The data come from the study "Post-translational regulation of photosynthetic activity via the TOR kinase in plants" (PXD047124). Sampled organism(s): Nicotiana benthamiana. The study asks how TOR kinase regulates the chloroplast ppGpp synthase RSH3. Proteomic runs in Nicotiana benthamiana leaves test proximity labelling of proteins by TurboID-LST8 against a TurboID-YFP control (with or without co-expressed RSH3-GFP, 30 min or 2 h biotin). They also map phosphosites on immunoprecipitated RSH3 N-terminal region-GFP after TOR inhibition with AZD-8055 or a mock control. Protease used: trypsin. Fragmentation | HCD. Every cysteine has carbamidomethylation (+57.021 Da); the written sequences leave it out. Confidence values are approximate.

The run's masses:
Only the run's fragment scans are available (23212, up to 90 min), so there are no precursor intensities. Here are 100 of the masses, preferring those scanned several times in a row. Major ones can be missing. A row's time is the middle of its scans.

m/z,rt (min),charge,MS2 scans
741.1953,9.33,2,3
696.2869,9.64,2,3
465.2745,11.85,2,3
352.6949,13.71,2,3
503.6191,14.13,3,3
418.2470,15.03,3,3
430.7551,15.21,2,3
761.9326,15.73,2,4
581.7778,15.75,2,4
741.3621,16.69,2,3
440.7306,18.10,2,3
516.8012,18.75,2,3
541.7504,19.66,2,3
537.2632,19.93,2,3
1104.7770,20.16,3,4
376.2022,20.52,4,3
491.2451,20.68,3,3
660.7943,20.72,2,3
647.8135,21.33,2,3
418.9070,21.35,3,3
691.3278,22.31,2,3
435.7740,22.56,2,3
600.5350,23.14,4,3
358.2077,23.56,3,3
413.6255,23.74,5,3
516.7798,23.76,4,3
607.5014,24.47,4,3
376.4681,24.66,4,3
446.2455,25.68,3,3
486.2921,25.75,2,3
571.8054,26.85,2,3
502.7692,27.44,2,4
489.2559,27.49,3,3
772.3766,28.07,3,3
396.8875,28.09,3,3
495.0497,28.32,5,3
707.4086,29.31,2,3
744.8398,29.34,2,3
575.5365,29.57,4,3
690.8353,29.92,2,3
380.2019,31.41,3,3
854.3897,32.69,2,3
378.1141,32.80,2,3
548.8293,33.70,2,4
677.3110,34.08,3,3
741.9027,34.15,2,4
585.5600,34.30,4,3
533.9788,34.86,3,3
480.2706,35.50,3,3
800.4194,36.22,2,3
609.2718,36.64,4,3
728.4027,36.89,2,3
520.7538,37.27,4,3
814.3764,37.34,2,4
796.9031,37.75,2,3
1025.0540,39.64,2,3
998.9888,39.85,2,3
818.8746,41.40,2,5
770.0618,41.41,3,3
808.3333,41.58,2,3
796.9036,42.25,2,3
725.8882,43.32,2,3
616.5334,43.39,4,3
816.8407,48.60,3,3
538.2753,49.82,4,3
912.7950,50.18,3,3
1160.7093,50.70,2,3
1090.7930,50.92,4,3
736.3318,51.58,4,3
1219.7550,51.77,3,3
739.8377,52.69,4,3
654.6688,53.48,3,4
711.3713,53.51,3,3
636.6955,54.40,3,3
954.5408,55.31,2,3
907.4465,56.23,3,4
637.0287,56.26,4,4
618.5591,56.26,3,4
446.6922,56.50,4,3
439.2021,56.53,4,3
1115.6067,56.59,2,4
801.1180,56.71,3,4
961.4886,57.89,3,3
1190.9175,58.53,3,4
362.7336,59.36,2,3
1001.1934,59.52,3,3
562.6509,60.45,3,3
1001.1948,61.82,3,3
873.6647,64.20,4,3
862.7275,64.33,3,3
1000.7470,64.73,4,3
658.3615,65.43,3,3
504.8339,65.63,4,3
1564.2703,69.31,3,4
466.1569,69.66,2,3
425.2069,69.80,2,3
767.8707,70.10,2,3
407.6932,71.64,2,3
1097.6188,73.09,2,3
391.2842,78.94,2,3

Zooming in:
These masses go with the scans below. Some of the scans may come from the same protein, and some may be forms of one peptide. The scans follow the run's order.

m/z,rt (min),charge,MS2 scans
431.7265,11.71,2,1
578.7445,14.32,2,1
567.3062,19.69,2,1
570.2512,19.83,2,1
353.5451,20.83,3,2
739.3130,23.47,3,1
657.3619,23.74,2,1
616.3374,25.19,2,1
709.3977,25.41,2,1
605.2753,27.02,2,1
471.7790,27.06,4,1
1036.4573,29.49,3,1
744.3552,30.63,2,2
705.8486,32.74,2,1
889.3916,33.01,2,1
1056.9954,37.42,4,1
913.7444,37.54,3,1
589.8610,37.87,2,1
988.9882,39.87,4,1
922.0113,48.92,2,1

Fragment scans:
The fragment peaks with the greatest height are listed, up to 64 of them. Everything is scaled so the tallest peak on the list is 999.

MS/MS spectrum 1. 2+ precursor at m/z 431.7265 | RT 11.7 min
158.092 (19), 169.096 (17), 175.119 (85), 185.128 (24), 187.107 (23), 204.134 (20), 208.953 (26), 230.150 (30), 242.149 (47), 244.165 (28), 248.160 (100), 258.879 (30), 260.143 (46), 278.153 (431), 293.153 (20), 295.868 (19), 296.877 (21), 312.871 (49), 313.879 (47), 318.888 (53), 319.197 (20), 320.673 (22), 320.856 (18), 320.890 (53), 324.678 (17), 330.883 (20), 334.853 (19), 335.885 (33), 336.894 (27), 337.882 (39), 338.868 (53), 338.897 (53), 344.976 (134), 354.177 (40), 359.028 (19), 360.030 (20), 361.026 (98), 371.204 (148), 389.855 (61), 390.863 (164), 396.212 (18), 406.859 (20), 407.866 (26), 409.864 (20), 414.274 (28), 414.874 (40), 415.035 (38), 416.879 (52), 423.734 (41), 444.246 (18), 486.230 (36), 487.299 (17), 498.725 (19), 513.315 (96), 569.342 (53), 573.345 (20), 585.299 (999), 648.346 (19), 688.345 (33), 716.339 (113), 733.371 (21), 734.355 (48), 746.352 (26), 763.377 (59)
Candidate: VDRVDMK [95%]
Source protein: Serine/arginine-rich splicing factor RS41-like isoform X1 (LOC104214747, A0A1U7V8P4, Nicotiana sylvestris)
Ion assignments: a2 at 187.107; y2-H2O at 260.143; y2 at 278.153; b5++ at 293.153; y5++ at 324.678; b3-NH3 at 354.177; b3 at 371.204; DRVD internal at 486.230; b5 at 585.299; y5 at 648.346; a6 at 688.345; b6 at 716.339; y6-NH3 at 746.352; y6 at 763.377

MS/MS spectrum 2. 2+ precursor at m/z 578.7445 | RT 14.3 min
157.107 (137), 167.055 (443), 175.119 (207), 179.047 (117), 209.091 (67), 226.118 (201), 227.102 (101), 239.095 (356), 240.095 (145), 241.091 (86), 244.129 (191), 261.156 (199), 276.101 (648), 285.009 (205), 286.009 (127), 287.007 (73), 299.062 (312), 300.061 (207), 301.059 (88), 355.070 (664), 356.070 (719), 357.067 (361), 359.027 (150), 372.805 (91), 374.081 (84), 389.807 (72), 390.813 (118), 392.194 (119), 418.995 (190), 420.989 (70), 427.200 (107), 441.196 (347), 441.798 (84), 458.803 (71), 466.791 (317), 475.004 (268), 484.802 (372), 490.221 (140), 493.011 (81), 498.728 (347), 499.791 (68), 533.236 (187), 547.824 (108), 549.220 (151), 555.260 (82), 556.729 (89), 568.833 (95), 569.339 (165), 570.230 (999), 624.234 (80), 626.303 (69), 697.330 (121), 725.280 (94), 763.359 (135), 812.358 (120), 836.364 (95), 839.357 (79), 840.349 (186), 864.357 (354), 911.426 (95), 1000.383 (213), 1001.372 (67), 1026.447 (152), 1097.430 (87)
Candidate: RCFCTRPC [99%]
Source protein: Defensin-like protein 2 (A0A172WC23, Nicotiana benthamiana)
Ion assignments: y1 at 179.047; y2 at 276.101; b6++ at 441.196; p-NH3++ at 570.230; b4 at 624.234; b5 at 725.280; y6 at 840.349; b6-NH3 at 864.357; y7 at 1000.383
Probable second peptide in the scan: KDVDAAYMNK [z=2] - b2 at 244.129; y2 at 261.156; y3 at 392.194; y4 at 555.260; y6 at 697.330; b7 at 763.359; y7 at 812.358; y8 at 911.426; y9 at 1026.447

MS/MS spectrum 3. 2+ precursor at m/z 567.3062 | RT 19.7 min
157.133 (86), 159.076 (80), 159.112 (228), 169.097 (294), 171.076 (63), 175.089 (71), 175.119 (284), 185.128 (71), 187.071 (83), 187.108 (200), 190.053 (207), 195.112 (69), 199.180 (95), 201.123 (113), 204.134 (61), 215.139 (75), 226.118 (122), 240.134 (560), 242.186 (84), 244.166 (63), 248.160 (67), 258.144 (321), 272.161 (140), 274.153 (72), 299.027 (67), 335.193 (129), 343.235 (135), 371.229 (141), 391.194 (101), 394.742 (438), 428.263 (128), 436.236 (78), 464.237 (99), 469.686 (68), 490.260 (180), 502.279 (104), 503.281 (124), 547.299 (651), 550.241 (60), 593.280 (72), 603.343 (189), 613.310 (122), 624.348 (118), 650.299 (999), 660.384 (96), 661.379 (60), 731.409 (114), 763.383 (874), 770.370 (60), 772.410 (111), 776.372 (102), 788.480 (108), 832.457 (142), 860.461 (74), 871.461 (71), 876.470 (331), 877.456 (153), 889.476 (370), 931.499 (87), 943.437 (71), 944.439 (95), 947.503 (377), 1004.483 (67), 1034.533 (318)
Candidate: VSALIGEESTK [99%]
Source protein: GDSL esterase/lipase At5g33370-like isoform X1 (LOC104215890, A0A1U7VCL2, Nicotiana sylvestris)
Ion assignments: AL-CO internal at 157.133; SA internal at 159.076; a2 at 159.112; b2-H2O at 169.097; AL internal at 185.128; GE internal at 187.071; b2 at 187.108; b3-H2O at 240.134; y2 at 248.160; b3 at 258.144; SAL internal at 272.161; y3 at 335.193; a4 at 343.235; b4 at 371.229; y4 at 464.237; y5 at 593.280; y6 at 650.299; y7 at 763.383; y8 at 876.470; y9 at 947.503; y10 at 1034.533

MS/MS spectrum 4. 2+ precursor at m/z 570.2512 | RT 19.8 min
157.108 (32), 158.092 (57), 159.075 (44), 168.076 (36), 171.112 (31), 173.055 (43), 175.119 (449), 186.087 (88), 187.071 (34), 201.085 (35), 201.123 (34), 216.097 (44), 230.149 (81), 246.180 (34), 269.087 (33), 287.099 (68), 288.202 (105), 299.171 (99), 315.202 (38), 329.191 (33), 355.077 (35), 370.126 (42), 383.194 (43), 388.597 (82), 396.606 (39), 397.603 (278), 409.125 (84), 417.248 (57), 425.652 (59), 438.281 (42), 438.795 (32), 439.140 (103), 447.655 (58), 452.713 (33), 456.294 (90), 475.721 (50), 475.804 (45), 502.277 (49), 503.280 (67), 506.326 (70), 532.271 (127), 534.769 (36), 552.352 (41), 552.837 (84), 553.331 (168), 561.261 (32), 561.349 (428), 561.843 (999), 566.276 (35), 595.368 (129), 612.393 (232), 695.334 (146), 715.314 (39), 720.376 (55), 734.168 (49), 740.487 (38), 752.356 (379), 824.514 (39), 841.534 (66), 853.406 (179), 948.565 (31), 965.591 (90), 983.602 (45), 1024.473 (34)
Candidate: N(deam)GNTGYDEIR [98%]
Source protein: transketolase (LOC104230044, A0A1U7WM95, Nicotiana sylvestris)
Ion assignments: y1-H2O at 157.108; y1-NH3 at 158.092; b2 at 173.055; y1 at 175.119; b3-H2O at 269.087; b3 at 287.099; y2 at 288.202; y3 at 417.248; y4 at 532.271; y5 at 695.334; y6 at 752.356; y7 at 853.406; y9 at 1024.473

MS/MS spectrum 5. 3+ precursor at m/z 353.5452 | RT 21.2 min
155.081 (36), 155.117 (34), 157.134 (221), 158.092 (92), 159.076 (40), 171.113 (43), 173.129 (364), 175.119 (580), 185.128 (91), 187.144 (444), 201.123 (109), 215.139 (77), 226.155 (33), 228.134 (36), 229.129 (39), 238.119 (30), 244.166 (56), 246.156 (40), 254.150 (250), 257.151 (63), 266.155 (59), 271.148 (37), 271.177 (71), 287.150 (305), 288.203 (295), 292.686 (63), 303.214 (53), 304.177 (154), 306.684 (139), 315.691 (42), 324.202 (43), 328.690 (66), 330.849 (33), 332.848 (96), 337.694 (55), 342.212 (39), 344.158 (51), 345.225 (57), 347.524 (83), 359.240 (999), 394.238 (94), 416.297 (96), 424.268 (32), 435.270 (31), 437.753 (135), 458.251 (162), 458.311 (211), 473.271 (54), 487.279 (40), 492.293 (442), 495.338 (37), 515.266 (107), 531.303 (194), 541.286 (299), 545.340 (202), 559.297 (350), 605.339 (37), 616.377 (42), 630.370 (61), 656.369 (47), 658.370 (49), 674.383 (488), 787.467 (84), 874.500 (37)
Candidate: LSALEELKR [50%]; alternatively LSAIEELKR [50%]
Source protein: Peroxisomal fatty acid beta-oxidation multifunctional protein AIM1-like isoform X1 (LOC107828149, A0A1S4DBW8, Nicotiana tabacum)
Ion assignments under the best match: y1-NH3 at 158.092; a2 at 173.129; y1 at 175.119; b2 at 201.123; a3 at 244.166; b3-H2O at 254.150; y2 at 303.214; y5-H2O++ at 328.690; y5++ at 337.694; y6++ at 394.238; y3 at 416.297; y8++ at 473.271; y4 at 545.340; y5-H2O at 656.369; y5 at 674.383; y6 at 787.467

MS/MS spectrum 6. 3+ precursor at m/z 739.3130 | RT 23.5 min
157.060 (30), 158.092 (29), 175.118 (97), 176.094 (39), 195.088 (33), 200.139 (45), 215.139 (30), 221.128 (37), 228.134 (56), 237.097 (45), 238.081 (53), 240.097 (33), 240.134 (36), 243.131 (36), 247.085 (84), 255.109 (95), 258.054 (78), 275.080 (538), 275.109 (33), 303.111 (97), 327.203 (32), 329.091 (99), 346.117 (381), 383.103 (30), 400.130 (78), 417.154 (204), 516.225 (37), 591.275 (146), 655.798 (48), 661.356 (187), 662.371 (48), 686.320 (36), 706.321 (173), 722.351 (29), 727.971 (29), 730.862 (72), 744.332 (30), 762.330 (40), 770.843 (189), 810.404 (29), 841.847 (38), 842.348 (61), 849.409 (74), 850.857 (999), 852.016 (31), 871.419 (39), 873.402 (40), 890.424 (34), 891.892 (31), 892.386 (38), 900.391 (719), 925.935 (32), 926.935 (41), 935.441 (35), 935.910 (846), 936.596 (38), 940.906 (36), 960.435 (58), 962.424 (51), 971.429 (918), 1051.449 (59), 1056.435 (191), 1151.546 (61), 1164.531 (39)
Candidate: NCAAVCETEGFSGGDCRGLR [99%]
Source protein: Defensin-like protein 2 (A0A172WC23, Nicotiana benthamiana)
Ion assignments: y1-NH3 at 158.092; y1 at 175.118; a2 at 247.085; b2-NH3 at 258.054; b2 at 275.080; CAA internal at 303.111; b3-NH3 at 329.091; b3 at 346.117; b4-NH3 at 400.130; b4 at 417.154; b5 at 516.225; y11++ at 591.275; y12++ at 655.798; y5 at 661.356; y13++ at 706.321; y14-NH3++ at 762.330; y14++ at 770.843; y15-H2O++ at 841.847; y15-NH3++ at 842.348; y15++ at 850.857; y8-NH3 at 873.402; y8 at 890.424; y16++ at 900.391; y17++ at 935.910; y9-NH3 at 960.435; y18-H2O++ at 962.424; y18++ at 971.429; y19++ at 1051.449

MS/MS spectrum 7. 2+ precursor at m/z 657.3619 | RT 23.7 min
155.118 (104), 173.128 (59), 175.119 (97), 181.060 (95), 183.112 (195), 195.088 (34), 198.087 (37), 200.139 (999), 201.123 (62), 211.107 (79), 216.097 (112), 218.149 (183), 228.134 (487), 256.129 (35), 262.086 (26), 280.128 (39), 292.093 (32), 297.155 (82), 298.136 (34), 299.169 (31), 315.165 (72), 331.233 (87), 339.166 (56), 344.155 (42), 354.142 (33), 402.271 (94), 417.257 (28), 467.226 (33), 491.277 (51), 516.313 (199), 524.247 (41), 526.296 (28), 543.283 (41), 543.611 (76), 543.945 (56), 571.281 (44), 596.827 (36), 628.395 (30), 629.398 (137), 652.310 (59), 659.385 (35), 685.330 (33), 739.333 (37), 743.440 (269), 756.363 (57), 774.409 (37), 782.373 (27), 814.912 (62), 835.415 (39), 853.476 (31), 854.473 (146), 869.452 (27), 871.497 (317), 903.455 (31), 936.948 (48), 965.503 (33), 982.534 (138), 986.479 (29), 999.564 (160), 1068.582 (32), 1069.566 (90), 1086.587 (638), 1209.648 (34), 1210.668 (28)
Candidate: NLSQQNLNALAK [99%]
Source protein: transketolase (LOC104230044, A0A1U7WM95, Nicotiana sylvestris)
Ion assignments: SQ-H2O internal at 198.087; a2 at 200.139; y2-NH3 at 201.123; b2-NH3 at 211.107; SQ internal at 216.097; y2 at 218.149; b2 at 228.134; b3-H2O at 297.155; b3-NH3 at 298.136; LNA internal at 299.169; b3 at 315.165; y3 at 331.233; SQQ internal at 344.155; y4 at 402.271; y5 at 516.313; b5 at 571.281; y6 at 629.398; b6 at 685.330; y7 at 743.440; y8-NH3 at 854.473; y8 at 871.497; y9-NH3 at 982.534; y9 at 999.564; y10-H2O at 1068.582; y10-NH3 at 1069.566; y10 at 1086.587

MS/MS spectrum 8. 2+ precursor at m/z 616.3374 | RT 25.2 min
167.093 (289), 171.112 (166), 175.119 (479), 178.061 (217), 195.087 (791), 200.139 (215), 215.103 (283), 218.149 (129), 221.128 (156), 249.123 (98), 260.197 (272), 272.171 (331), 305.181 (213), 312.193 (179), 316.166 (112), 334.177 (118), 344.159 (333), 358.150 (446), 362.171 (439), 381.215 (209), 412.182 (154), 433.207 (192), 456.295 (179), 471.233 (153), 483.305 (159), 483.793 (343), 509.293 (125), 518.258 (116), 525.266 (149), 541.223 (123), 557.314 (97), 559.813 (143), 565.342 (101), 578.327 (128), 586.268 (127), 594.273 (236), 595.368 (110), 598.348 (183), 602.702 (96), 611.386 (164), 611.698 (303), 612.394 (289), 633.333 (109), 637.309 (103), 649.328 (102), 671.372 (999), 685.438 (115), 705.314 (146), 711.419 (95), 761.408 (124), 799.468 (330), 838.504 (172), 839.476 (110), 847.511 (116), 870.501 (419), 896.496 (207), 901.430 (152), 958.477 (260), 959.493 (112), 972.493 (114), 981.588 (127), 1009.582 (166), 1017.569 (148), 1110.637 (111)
Candidate: (ac)-ATFAKPENALK [99%]
Source protein: Eukaryotic translation initiation factor 3 subunit A (TIF3A1, Q40554, Nicotiana tabacum)
Ion assignments: b2 at 215.103; y2 at 260.197; a3 at 334.177; b3-H2O at 344.159; b3 at 362.171; PENA internal at 412.182; b4 at 433.207; y9++ at 509.293; PENAL internal at 525.266; y10++ at 559.813; y6 at 671.372; y7 at 799.468; y8 at 870.501; y9 at 1017.569

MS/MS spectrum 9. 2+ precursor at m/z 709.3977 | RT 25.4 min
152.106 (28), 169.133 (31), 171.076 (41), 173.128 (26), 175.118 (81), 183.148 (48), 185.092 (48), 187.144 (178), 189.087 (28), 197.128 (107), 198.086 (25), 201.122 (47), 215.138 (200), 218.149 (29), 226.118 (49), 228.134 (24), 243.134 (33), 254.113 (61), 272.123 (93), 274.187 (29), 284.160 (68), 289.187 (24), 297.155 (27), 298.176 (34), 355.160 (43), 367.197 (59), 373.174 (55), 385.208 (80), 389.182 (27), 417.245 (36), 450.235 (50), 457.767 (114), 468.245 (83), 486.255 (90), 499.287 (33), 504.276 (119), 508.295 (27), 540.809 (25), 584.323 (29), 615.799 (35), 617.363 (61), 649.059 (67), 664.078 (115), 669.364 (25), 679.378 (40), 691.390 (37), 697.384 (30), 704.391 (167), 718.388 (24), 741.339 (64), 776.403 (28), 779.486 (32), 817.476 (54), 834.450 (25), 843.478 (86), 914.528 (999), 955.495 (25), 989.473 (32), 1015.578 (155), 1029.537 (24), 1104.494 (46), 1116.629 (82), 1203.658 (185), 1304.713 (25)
Candidate: LTSTTPISLSQAAK [99%]
Source protein: Uncharacterized protein LOC104219216 (LOC104219216, A0A1U7VT93, Nicotiana sylvestris)
Ion assignments: TS-H2O internal at 171.076; a2 at 187.144; TS internal at 189.087; b2-H2O at 197.128; y2-NH3 at 201.122; b2 at 215.138; y2 at 218.149; b3-H2O at 284.160; y3 at 289.187; PIS internal at 298.176; b4-H2O at 385.208; y4 at 417.245; y9++ at 457.767; b5-H2O at 486.255; y10-H2O++ at 499.287; b5 at 504.276; y10++ at 508.295; y6 at 617.363; y7 at 704.391; y8 at 817.476; b9 at 914.528; y10 at 1015.578; y11 at 1116.629; y12 at 1203.658; y13 at 1304.713

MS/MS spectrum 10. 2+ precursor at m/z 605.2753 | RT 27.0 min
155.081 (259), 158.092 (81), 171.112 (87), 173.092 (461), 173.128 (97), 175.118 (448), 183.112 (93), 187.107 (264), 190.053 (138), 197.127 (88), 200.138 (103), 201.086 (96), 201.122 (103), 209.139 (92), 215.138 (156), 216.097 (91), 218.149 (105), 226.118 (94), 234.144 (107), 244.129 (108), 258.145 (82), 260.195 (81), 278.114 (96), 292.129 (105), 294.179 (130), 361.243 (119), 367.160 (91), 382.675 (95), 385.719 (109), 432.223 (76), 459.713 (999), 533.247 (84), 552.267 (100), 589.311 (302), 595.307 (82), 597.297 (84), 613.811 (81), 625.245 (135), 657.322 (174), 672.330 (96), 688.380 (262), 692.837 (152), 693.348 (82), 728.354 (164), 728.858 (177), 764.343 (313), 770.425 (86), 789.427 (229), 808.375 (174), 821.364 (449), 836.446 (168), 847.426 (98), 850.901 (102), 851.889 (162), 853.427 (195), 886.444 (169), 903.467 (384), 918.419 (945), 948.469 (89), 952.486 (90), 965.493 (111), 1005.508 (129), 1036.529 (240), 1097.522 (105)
Candidate: SGFPGPDEEFK [90%]
Source protein: Uncharacterized methyltransferase At2g41040, chloroplastic-like (LOC104247717, A0A1U7YSA3, Nicotiana sylvestris)
Ion assignments: b3 at 292.129; y2 at 294.179; PGPD internal at 367.160; y6++ at 382.675; y8++ at 459.713; y9++ at 533.247; y4 at 552.267; PGPDEE internal at 625.245; y6 at 764.343; y7 at 821.364; y8 at 918.419

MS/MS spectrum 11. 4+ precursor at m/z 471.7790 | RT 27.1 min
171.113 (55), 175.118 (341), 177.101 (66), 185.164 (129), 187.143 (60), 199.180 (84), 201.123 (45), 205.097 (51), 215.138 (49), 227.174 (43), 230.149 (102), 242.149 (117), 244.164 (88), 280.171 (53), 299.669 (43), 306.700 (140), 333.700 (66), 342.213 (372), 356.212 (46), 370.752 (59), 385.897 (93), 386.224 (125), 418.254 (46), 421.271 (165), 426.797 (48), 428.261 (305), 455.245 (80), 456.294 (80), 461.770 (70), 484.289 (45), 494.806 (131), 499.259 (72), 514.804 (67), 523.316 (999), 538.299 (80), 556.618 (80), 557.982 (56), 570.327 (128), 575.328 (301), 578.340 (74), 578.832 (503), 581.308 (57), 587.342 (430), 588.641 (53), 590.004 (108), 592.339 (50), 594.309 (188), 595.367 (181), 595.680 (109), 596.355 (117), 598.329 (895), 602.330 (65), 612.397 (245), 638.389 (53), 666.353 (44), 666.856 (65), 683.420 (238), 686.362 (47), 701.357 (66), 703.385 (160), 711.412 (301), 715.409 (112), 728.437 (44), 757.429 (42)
Candidate: VLRDNIQGFTKPAIRR [75%]
Ion assignments: y1 at 175.118; GF-CO internal at 177.101; a2 at 185.164; GF internal at 205.097; TK internal at 230.149; IQ internal at 242.149; b5++ at 299.669; y5++ at 306.700; b6++ at 356.212; y6++ at 370.752; y7++ at 421.271; a4 at 456.294; b4 at 484.289; y8++ at 494.806; LRDN internal at 499.259; y9-NH3++ at 514.804; y9++ at 523.316; y14+++ at 557.982; y10-H2O++ at 578.340; y10-NH3++ at 578.832; b5-NH3 at 581.308; y10++ at 587.342; y5-NH3 at 595.367; y15+++ at 595.680; b5 at 598.329; y5 at 612.397; a6 at 683.420; b6 at 711.412

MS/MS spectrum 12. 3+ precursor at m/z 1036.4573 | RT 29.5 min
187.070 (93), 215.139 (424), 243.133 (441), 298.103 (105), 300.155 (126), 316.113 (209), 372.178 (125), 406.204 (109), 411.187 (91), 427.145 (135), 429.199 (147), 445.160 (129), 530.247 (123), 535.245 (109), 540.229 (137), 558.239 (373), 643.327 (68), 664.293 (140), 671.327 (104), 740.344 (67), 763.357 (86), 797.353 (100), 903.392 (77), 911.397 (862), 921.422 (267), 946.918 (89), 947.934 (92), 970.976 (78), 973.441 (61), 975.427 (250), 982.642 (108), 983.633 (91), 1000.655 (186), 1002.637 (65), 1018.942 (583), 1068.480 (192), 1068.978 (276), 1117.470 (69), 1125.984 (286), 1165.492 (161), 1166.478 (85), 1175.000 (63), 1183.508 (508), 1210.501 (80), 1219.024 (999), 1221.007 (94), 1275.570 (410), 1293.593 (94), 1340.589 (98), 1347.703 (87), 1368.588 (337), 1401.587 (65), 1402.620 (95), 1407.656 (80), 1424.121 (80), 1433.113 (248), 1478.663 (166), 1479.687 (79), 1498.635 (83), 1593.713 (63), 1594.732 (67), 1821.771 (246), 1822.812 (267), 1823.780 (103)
Candidate: IEEGEIADDVSGAPMDANKEDSAVEEGSSR [99%]
Source protein: Uncharacterized protein LOC107768853 (LOC107768853, A0AC58TC35, Nicotiana tabacum)
Ion assignments: EG internal at 187.070; a2 at 215.139; b2 at 243.133; EEG-H2O internal at 298.103; GEI internal at 300.155; EEG internal at 316.113; b3 at 372.178; y4 at 406.204; b4-H2O at 411.187; b4 at 429.199; a5 at 530.247; y5 at 535.245; b5-H2O at 540.229; b5 at 558.239; a6 at 643.327; y6 at 664.293; b6 at 671.327; y7 at 763.357; y15++ at 797.353; y17++ at 911.397; y9 at 921.422; y18++ at 946.918; y19++ at 975.427; y20++ at 1018.942; y21++ at 1068.480; y21++ iso1 at 1068.978; y22-NH3++ at 1117.470; y22++ at 1125.984; y11 at 1165.492; y23-NH3++ at 1175.000; y23++ at 1183.508; y24-NH3++ at 1210.501; y24++ at 1219.024; y25++ at 1275.570; y12 at 1293.593; y27++ at 1368.588; y13 at 1407.656; y28-H2O++ at 1424.121; y28++ at 1433.113; y14 at 1478.663; y15 at 1593.713; y17 at 1821.771

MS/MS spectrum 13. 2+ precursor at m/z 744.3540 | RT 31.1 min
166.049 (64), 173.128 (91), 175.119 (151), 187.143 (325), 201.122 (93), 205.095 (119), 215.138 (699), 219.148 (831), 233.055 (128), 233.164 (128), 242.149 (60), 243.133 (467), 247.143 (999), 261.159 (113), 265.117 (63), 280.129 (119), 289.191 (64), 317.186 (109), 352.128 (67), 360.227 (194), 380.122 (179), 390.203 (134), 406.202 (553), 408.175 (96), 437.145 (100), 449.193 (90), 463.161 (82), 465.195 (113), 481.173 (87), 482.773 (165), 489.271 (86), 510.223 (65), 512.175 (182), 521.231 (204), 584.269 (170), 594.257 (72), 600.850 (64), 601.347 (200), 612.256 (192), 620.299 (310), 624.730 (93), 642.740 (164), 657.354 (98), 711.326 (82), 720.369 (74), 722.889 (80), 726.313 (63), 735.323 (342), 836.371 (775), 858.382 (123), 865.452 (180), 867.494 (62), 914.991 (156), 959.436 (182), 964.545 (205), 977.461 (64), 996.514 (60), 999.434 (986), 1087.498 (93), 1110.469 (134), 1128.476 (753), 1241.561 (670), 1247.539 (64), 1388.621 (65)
Candidate: VFLEYTDVDGSSR [75%]
Ion assignments: y1 at 175.119; LE-CO internal at 215.138; a2 at 219.148; FL-CO internal at 233.164; LE internal at 243.133; b2 at 247.143; FL internal at 261.159; YT internal at 265.117; b3 at 360.227; FLE internal at 390.203; y4 at 406.202; b4 at 489.271; y5 at 521.231; y6 at 620.299; y7 at 735.323; y8 at 836.371; y9 at 999.434; y10-H2O at 1110.469; y10 at 1128.476; y11 at 1241.561; y12 at 1388.621

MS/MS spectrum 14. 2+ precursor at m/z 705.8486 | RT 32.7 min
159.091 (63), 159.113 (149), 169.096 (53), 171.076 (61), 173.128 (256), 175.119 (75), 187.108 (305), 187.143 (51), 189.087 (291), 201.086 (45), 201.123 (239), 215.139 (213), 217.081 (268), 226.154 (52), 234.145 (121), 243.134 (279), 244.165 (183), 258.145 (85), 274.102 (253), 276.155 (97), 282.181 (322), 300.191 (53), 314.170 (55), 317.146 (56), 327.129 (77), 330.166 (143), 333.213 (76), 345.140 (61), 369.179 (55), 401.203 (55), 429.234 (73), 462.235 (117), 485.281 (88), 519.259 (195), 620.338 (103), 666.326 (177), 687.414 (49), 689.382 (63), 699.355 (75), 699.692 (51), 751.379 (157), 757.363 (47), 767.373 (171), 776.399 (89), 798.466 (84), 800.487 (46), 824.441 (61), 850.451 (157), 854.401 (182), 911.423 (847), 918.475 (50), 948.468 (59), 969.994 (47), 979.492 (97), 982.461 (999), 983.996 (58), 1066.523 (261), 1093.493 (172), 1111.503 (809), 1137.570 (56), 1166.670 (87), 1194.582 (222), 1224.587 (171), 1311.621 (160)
Candidate: VSIEAGSTFGWEK [99%]
Source protein: transketolase (LOC104230044, A0A1U7WM95, Nicotiana sylvestris)
Ion assignments: imm. W at 159.091; a2 at 159.113; b2-H2O at 169.096; ST-H2O internal at 171.076; SI-CO internal at 173.128; b2 at 187.108; ST internal at 189.087; EA internal at 201.086; SI internal at 201.123; IE-CO internal at 215.139; IE internal at 243.134; y2-H2O at 258.145; y2 at 276.155; b3-H2O at 282.181; b3 at 300.191; IEA internal at 314.170; AGST internal at 317.146; SIE internal at 330.166; EAGS internal at 345.140; SIEA internal at 401.203; b4 at 429.234; y3 at 462.235; y4 at 519.259; y5 at 666.326; y6 at 767.373; y7 at 854.401; y8 at 911.423; y9 at 982.461; y10-H2O at 1093.493; y10 at 1111.503; y11 at 1224.587; y12 at 1311.621

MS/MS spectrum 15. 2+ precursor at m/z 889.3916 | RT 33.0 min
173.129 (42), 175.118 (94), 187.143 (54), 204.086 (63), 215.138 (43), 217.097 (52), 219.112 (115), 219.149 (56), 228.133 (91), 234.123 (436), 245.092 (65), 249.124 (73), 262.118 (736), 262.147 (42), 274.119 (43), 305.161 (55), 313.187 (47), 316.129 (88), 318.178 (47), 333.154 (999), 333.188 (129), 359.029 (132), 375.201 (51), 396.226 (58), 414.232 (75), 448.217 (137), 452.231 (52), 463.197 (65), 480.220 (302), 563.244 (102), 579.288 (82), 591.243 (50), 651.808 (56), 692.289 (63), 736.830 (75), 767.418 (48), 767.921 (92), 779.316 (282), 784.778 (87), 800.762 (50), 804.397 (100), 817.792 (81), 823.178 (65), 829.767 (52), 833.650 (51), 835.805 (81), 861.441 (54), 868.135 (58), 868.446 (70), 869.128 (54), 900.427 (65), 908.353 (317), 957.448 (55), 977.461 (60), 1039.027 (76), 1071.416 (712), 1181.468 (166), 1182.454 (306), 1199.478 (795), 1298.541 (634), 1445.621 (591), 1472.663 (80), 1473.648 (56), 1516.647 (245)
Candidate: NFAFVQYESEDDASR [90%]
Source protein: Serine/arginine-rich splicing factor RS41-like isoform X1 (LOC104214747, A0A1U7V8P4, Nicotiana sylvestris)
Ion assignments: y1 at 175.118; FA internal at 219.112; VQ internal at 228.133; a2 at 234.123; b2-NH3 at 245.092; b2 at 262.118; y2 at 262.147; a3 at 305.161; b3-NH3 at 316.129; AFV internal at 318.178; b3 at 333.154; y3 at 333.188; FVQ internal at 375.201; y4 at 448.217; a4 at 452.231; b4-NH3 at 463.197; b4 at 480.220; y5 at 563.244; b5 at 579.288; y10-H2O++ at 591.243; y6 at 692.289; y7 at 779.316; y8 at 908.353; y9 at 1071.416; y10-H2O at 1181.468; y10-NH3 at 1182.454; y10 at 1199.478; y11 at 1298.541; y12 at 1445.621; b13 at 1516.647

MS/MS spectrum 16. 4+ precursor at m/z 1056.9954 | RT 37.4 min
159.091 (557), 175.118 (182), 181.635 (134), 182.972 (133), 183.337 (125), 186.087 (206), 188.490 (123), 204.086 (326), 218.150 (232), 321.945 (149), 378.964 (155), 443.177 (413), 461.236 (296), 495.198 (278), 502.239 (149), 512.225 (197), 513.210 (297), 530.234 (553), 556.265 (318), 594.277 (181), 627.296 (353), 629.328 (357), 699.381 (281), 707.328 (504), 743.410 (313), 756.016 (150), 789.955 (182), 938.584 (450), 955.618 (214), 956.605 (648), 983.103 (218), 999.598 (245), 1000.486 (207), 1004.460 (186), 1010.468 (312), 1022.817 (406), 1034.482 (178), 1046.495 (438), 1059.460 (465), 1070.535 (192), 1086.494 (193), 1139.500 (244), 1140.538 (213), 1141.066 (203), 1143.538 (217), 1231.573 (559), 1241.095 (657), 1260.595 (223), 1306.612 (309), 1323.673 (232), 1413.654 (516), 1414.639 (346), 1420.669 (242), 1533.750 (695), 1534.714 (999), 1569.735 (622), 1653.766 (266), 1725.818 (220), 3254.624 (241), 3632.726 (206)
Candidate: not identified

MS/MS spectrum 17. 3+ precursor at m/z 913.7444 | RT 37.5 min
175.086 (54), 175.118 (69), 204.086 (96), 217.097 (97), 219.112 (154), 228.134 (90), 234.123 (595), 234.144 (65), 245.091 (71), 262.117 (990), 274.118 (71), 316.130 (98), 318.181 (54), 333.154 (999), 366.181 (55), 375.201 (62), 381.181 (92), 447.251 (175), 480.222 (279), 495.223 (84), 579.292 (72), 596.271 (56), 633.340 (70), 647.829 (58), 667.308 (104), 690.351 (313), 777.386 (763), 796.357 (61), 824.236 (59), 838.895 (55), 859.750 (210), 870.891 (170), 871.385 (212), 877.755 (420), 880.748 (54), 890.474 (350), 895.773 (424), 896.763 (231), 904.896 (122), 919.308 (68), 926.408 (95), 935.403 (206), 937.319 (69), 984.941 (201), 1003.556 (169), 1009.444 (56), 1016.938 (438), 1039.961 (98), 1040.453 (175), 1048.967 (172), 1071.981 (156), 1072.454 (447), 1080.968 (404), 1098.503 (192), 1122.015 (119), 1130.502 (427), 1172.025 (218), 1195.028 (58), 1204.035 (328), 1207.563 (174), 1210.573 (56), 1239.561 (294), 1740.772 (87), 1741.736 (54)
Against scan 15, the neutral mass is about 961.44 Da heavier. Recurring here: scan 15's b2, b3, b4 and b5. Shifted by that mass: that scan's y7 to 1740.772 (y16 here).
Candidate: NFAFVQYESEDDASRALEATNM(ox)SK [99%]
Source protein: Serine/arginine-rich splicing factor RS41-like isoform X1 (LOC104214747, A0A1U7V8P4, Nicotiana sylvestris)
Ion assignments: FA internal at 219.112; VQ internal at 228.134; a2 at 234.123; y2 at 234.144; b2-NH3 at 245.091; b2 at 262.117; b3-NH3 at 316.130; AFV internal at 318.181; b3 at 333.154; FAF internal at 366.181; FVQ internal at 375.201; y3 at 381.181; b4 at 480.222; y4 at 495.223; b5 at 579.292; y5 at 596.271; y12++ at 647.829; y6 at 667.308; y7 at 796.357; y16++ at 870.891; b15-H2O++ at 871.385; y17-H2O++ at 926.408; y17++ at 935.403; y18-CH4SO++ at 984.941; y18++ at 1016.938; y19-CH4SO++ at 1048.967; y19-H2O++ at 1071.981; y19-NH3++ at 1072.454; y19++ at 1080.968; y20-CH4SO++ at 1098.503; y20++ at 1130.502; y21-H2O++ at 1195.028; y21++ at 1204.035; y22-CH4SO++ at 1207.563; y22++ at 1239.561; y16 at 1740.772; b15-H2O at 1741.736

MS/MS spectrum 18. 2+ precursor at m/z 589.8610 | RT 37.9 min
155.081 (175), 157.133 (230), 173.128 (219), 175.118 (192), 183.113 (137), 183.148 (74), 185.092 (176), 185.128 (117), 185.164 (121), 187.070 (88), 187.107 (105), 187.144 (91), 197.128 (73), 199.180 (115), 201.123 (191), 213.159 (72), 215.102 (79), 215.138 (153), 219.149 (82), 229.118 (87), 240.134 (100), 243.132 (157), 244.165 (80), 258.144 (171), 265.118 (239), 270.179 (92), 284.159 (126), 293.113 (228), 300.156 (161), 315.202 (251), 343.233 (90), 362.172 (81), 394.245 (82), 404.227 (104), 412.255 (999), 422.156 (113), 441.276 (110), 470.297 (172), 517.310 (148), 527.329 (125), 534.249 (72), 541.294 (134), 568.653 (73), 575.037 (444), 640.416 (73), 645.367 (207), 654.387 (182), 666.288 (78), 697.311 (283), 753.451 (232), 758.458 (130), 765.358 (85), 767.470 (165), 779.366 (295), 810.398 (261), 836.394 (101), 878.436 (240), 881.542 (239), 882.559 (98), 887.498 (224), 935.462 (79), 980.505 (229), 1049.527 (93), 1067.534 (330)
Candidate: (ac)-AALKDLLPPAK [99%]
Source protein: SNW/SKI-interacting protein-like (LOC104225855, A0A1U7WN00, Nicotiana sylvestris)
Ion assignments: b2 at 185.092; y2-NH3 at 201.123; a3 at 270.179; y3 at 315.202; y4-H2O at 394.245; y4 at 412.255; y8++ at 441.276; LKDL internal at 470.297; b5 at 541.294; b6 at 654.387; y7 at 753.451; b7 at 767.470; y8 at 881.542
Probable second peptide in the scan: ISGLIYEETR [z=2] - y1 at 175.118; b3 at 258.144; y4 at 534.249; y5 at 697.311; y6 at 810.398; y8 at 980.505; y9 at 1067.534

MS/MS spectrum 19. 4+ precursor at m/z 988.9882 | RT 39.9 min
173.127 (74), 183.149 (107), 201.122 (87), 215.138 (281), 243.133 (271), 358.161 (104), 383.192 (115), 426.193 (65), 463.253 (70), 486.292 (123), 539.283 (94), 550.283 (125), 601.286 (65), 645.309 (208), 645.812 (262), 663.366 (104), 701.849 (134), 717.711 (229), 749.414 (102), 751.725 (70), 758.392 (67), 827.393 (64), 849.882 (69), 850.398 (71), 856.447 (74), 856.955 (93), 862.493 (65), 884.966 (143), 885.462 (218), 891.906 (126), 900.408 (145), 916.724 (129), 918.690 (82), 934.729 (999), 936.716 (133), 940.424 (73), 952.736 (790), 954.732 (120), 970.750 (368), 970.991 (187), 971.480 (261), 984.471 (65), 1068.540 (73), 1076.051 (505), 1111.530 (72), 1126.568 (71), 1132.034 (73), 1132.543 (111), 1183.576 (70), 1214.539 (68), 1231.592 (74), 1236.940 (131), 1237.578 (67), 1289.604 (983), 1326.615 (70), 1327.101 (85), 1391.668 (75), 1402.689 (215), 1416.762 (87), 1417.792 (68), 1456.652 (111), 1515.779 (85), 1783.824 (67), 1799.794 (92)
Candidate: DGNFDDATFNRPQGLAYNAKKNLLYVADTEN(deam)HALR [50%]
Source protein: NHL repeat-containing protein 2 (LOC104238318, A0A1U7XMV4, Nicotiana sylvestris), if the peptide is right
Ion assignments: y11++ at 645.309; y11++ iso1 at 645.812; y12++ at 701.849; y13++ at 758.392; p-H2O++++ at 984.471; y11 at 1289.604; y12 at 1402.689; y13 at 1515.779

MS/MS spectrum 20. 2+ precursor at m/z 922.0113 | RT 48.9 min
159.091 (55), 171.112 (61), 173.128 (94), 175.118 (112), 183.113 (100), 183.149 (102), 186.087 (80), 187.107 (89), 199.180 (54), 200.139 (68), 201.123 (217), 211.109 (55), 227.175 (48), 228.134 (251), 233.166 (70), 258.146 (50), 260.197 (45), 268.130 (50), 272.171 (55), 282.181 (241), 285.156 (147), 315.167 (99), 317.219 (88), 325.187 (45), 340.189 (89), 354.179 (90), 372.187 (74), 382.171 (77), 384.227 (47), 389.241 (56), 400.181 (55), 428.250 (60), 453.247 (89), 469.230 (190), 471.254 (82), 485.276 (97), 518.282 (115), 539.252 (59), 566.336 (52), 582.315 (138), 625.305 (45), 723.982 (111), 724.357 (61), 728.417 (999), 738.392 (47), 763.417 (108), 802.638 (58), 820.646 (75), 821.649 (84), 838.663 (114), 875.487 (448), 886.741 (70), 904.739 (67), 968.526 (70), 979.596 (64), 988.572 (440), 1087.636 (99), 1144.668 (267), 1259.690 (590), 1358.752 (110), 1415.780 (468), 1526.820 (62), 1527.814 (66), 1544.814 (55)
Candidate: ISVQGVDGVLFPIEEIK [99%]
Source protein: Fasciclin-like arabinogalactan protein 17 (LOC104232249, A0A1U7XB65, Nicotiana sylvestris)
Ion assignments: a2 at 173.128; b2-H2O at 183.113; QG internal at 186.087; SV internal at 187.107; VQ-CO internal at 200.139; b2 at 201.123; VQ internal at 228.134; y2 at 260.197; b3-H2O at 282.181; VQG internal at 285.156; SVQ internal at 315.167; PIE internal at 340.189; SVQG internal at 372.187; VQGV internal at 384.227; y3 at 389.241; QGVD internal at 400.181; b4 at 428.250; PIEE internal at 469.230; b5 at 485.276; y4 at 518.282; b6-H2O at 566.336; PIEEI internal at 582.315; y6 at 728.417; y14-H2O++ at 763.417; y7 at 875.487; y8 at 988.572; y9 at 1087.636; y10 at 1144.668; y11 at 1259.690; y12 at 1358.752; y13 at 1415.780; y14-NH3 at 1526.820; y14-NH3 iso1 at 1527.814

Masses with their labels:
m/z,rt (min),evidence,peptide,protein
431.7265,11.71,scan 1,VDRVDMK,Serine/arginine-rich splicing factor RS41-like isoform X1 (A0A1U7V8P4)
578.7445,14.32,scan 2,RCFCTRPC,Defensin-like protein 2 (A0A172WC23)
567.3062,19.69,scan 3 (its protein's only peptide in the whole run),VSALIGEESTK,GDSL esterase/lipase At5g33370-like isoform X1 (A0A1U7VCL2) (rests on one peptide)
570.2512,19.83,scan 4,N(deam)GNTGYDEIR,transketolase (A0A1U7WM95)
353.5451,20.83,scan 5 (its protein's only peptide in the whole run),LSALEELKR (I or L uncertain),Peroxisomal fatty acid beta-oxidation multifunctional protein AIM1-like isoform X1 (A0A1S4DBW8) (rests on one peptide)
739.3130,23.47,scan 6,NCAAVCETEGFSGGDCRGLR,Defensin-like protein 2 (A0A172WC23)
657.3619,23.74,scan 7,NLSQQNLNALAK,transketolase (A0A1U7WM95)
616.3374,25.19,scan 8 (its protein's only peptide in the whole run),(ac)-ATFAKPENALK,TIF3A1 (rests on one peptide)
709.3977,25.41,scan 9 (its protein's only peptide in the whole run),LTSTTPISLSQAAK,Uncharacterized protein LOC104219216 (A0A1U7VT93) (rests on one peptide)
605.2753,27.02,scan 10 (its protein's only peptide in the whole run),SGFPGPDEEFK,"Uncharacterized methyltransferase At2g41040, chloroplastic-like (A0A1U7YSA3) (rests on one peptide)"
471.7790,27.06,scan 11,VLRDNIQGFTKPAIRR (uncertain),-
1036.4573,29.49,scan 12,IEEGEIADDVSGAPMDANKEDSAVEEGSSR,Uncharacterized protein LOC107768853 (A0AC58TC35)
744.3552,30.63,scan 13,VFLEYTDVDGSSR (uncertain),-
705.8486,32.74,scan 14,VSIEAGSTFGWEK,transketolase (A0A1U7WM95)
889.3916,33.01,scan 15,NFAFVQYESEDDASR,Serine/arginine-rich splicing factor RS41-like isoform X1 (A0A1U7V8P4)
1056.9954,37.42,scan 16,not assigned,-
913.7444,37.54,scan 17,NFAFVQYESEDDASRALEATNM(ox)SK,Serine/arginine-rich splicing factor RS41-like isoform X1 (A0A1U7V8P4)
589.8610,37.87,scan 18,(ac)-AALKDLLPPAK,SNW/SKI-interacting protein-like (A0A1U7WN00)
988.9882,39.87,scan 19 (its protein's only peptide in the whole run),DGNFDDATFNRPQGLAYNAKKNLLYVADTEN(deam)HALR (uncertain),"NHL repeat-containing protein 2 (A0A1U7XMV4), if the peptide is right (rests on one peptide)"
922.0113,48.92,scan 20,ISVQGVDGVLFPIEEIK,Fasciclin-like arabinogalactan protein 17 (A0A1U7XB65)

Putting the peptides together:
- Scans 1, 15 and 17: 3 peptides of Serine/arginine-rich splicing factor RS41-like isoform X1 (LOC104214747, A0A1U7V8P4, Nicotiana sylvestris). These scans cover residues 28-34 and 131-154 of its 252 residues.
- Scans 2 and 6: 2 peptides of Defensin-like protein 2 (A0A172WC23, Nicotiana benthamiana). These scans cover residues 50-69 and 71-78 of its 78 residues.
- Scans 4, 7 and 14: 3 peptides of transketolase (LOC104230044, A0A1U7WM95, Nicotiana sylvestris). These scans cover residues 295-304, 435-446 and 687-699 of its 741 residues.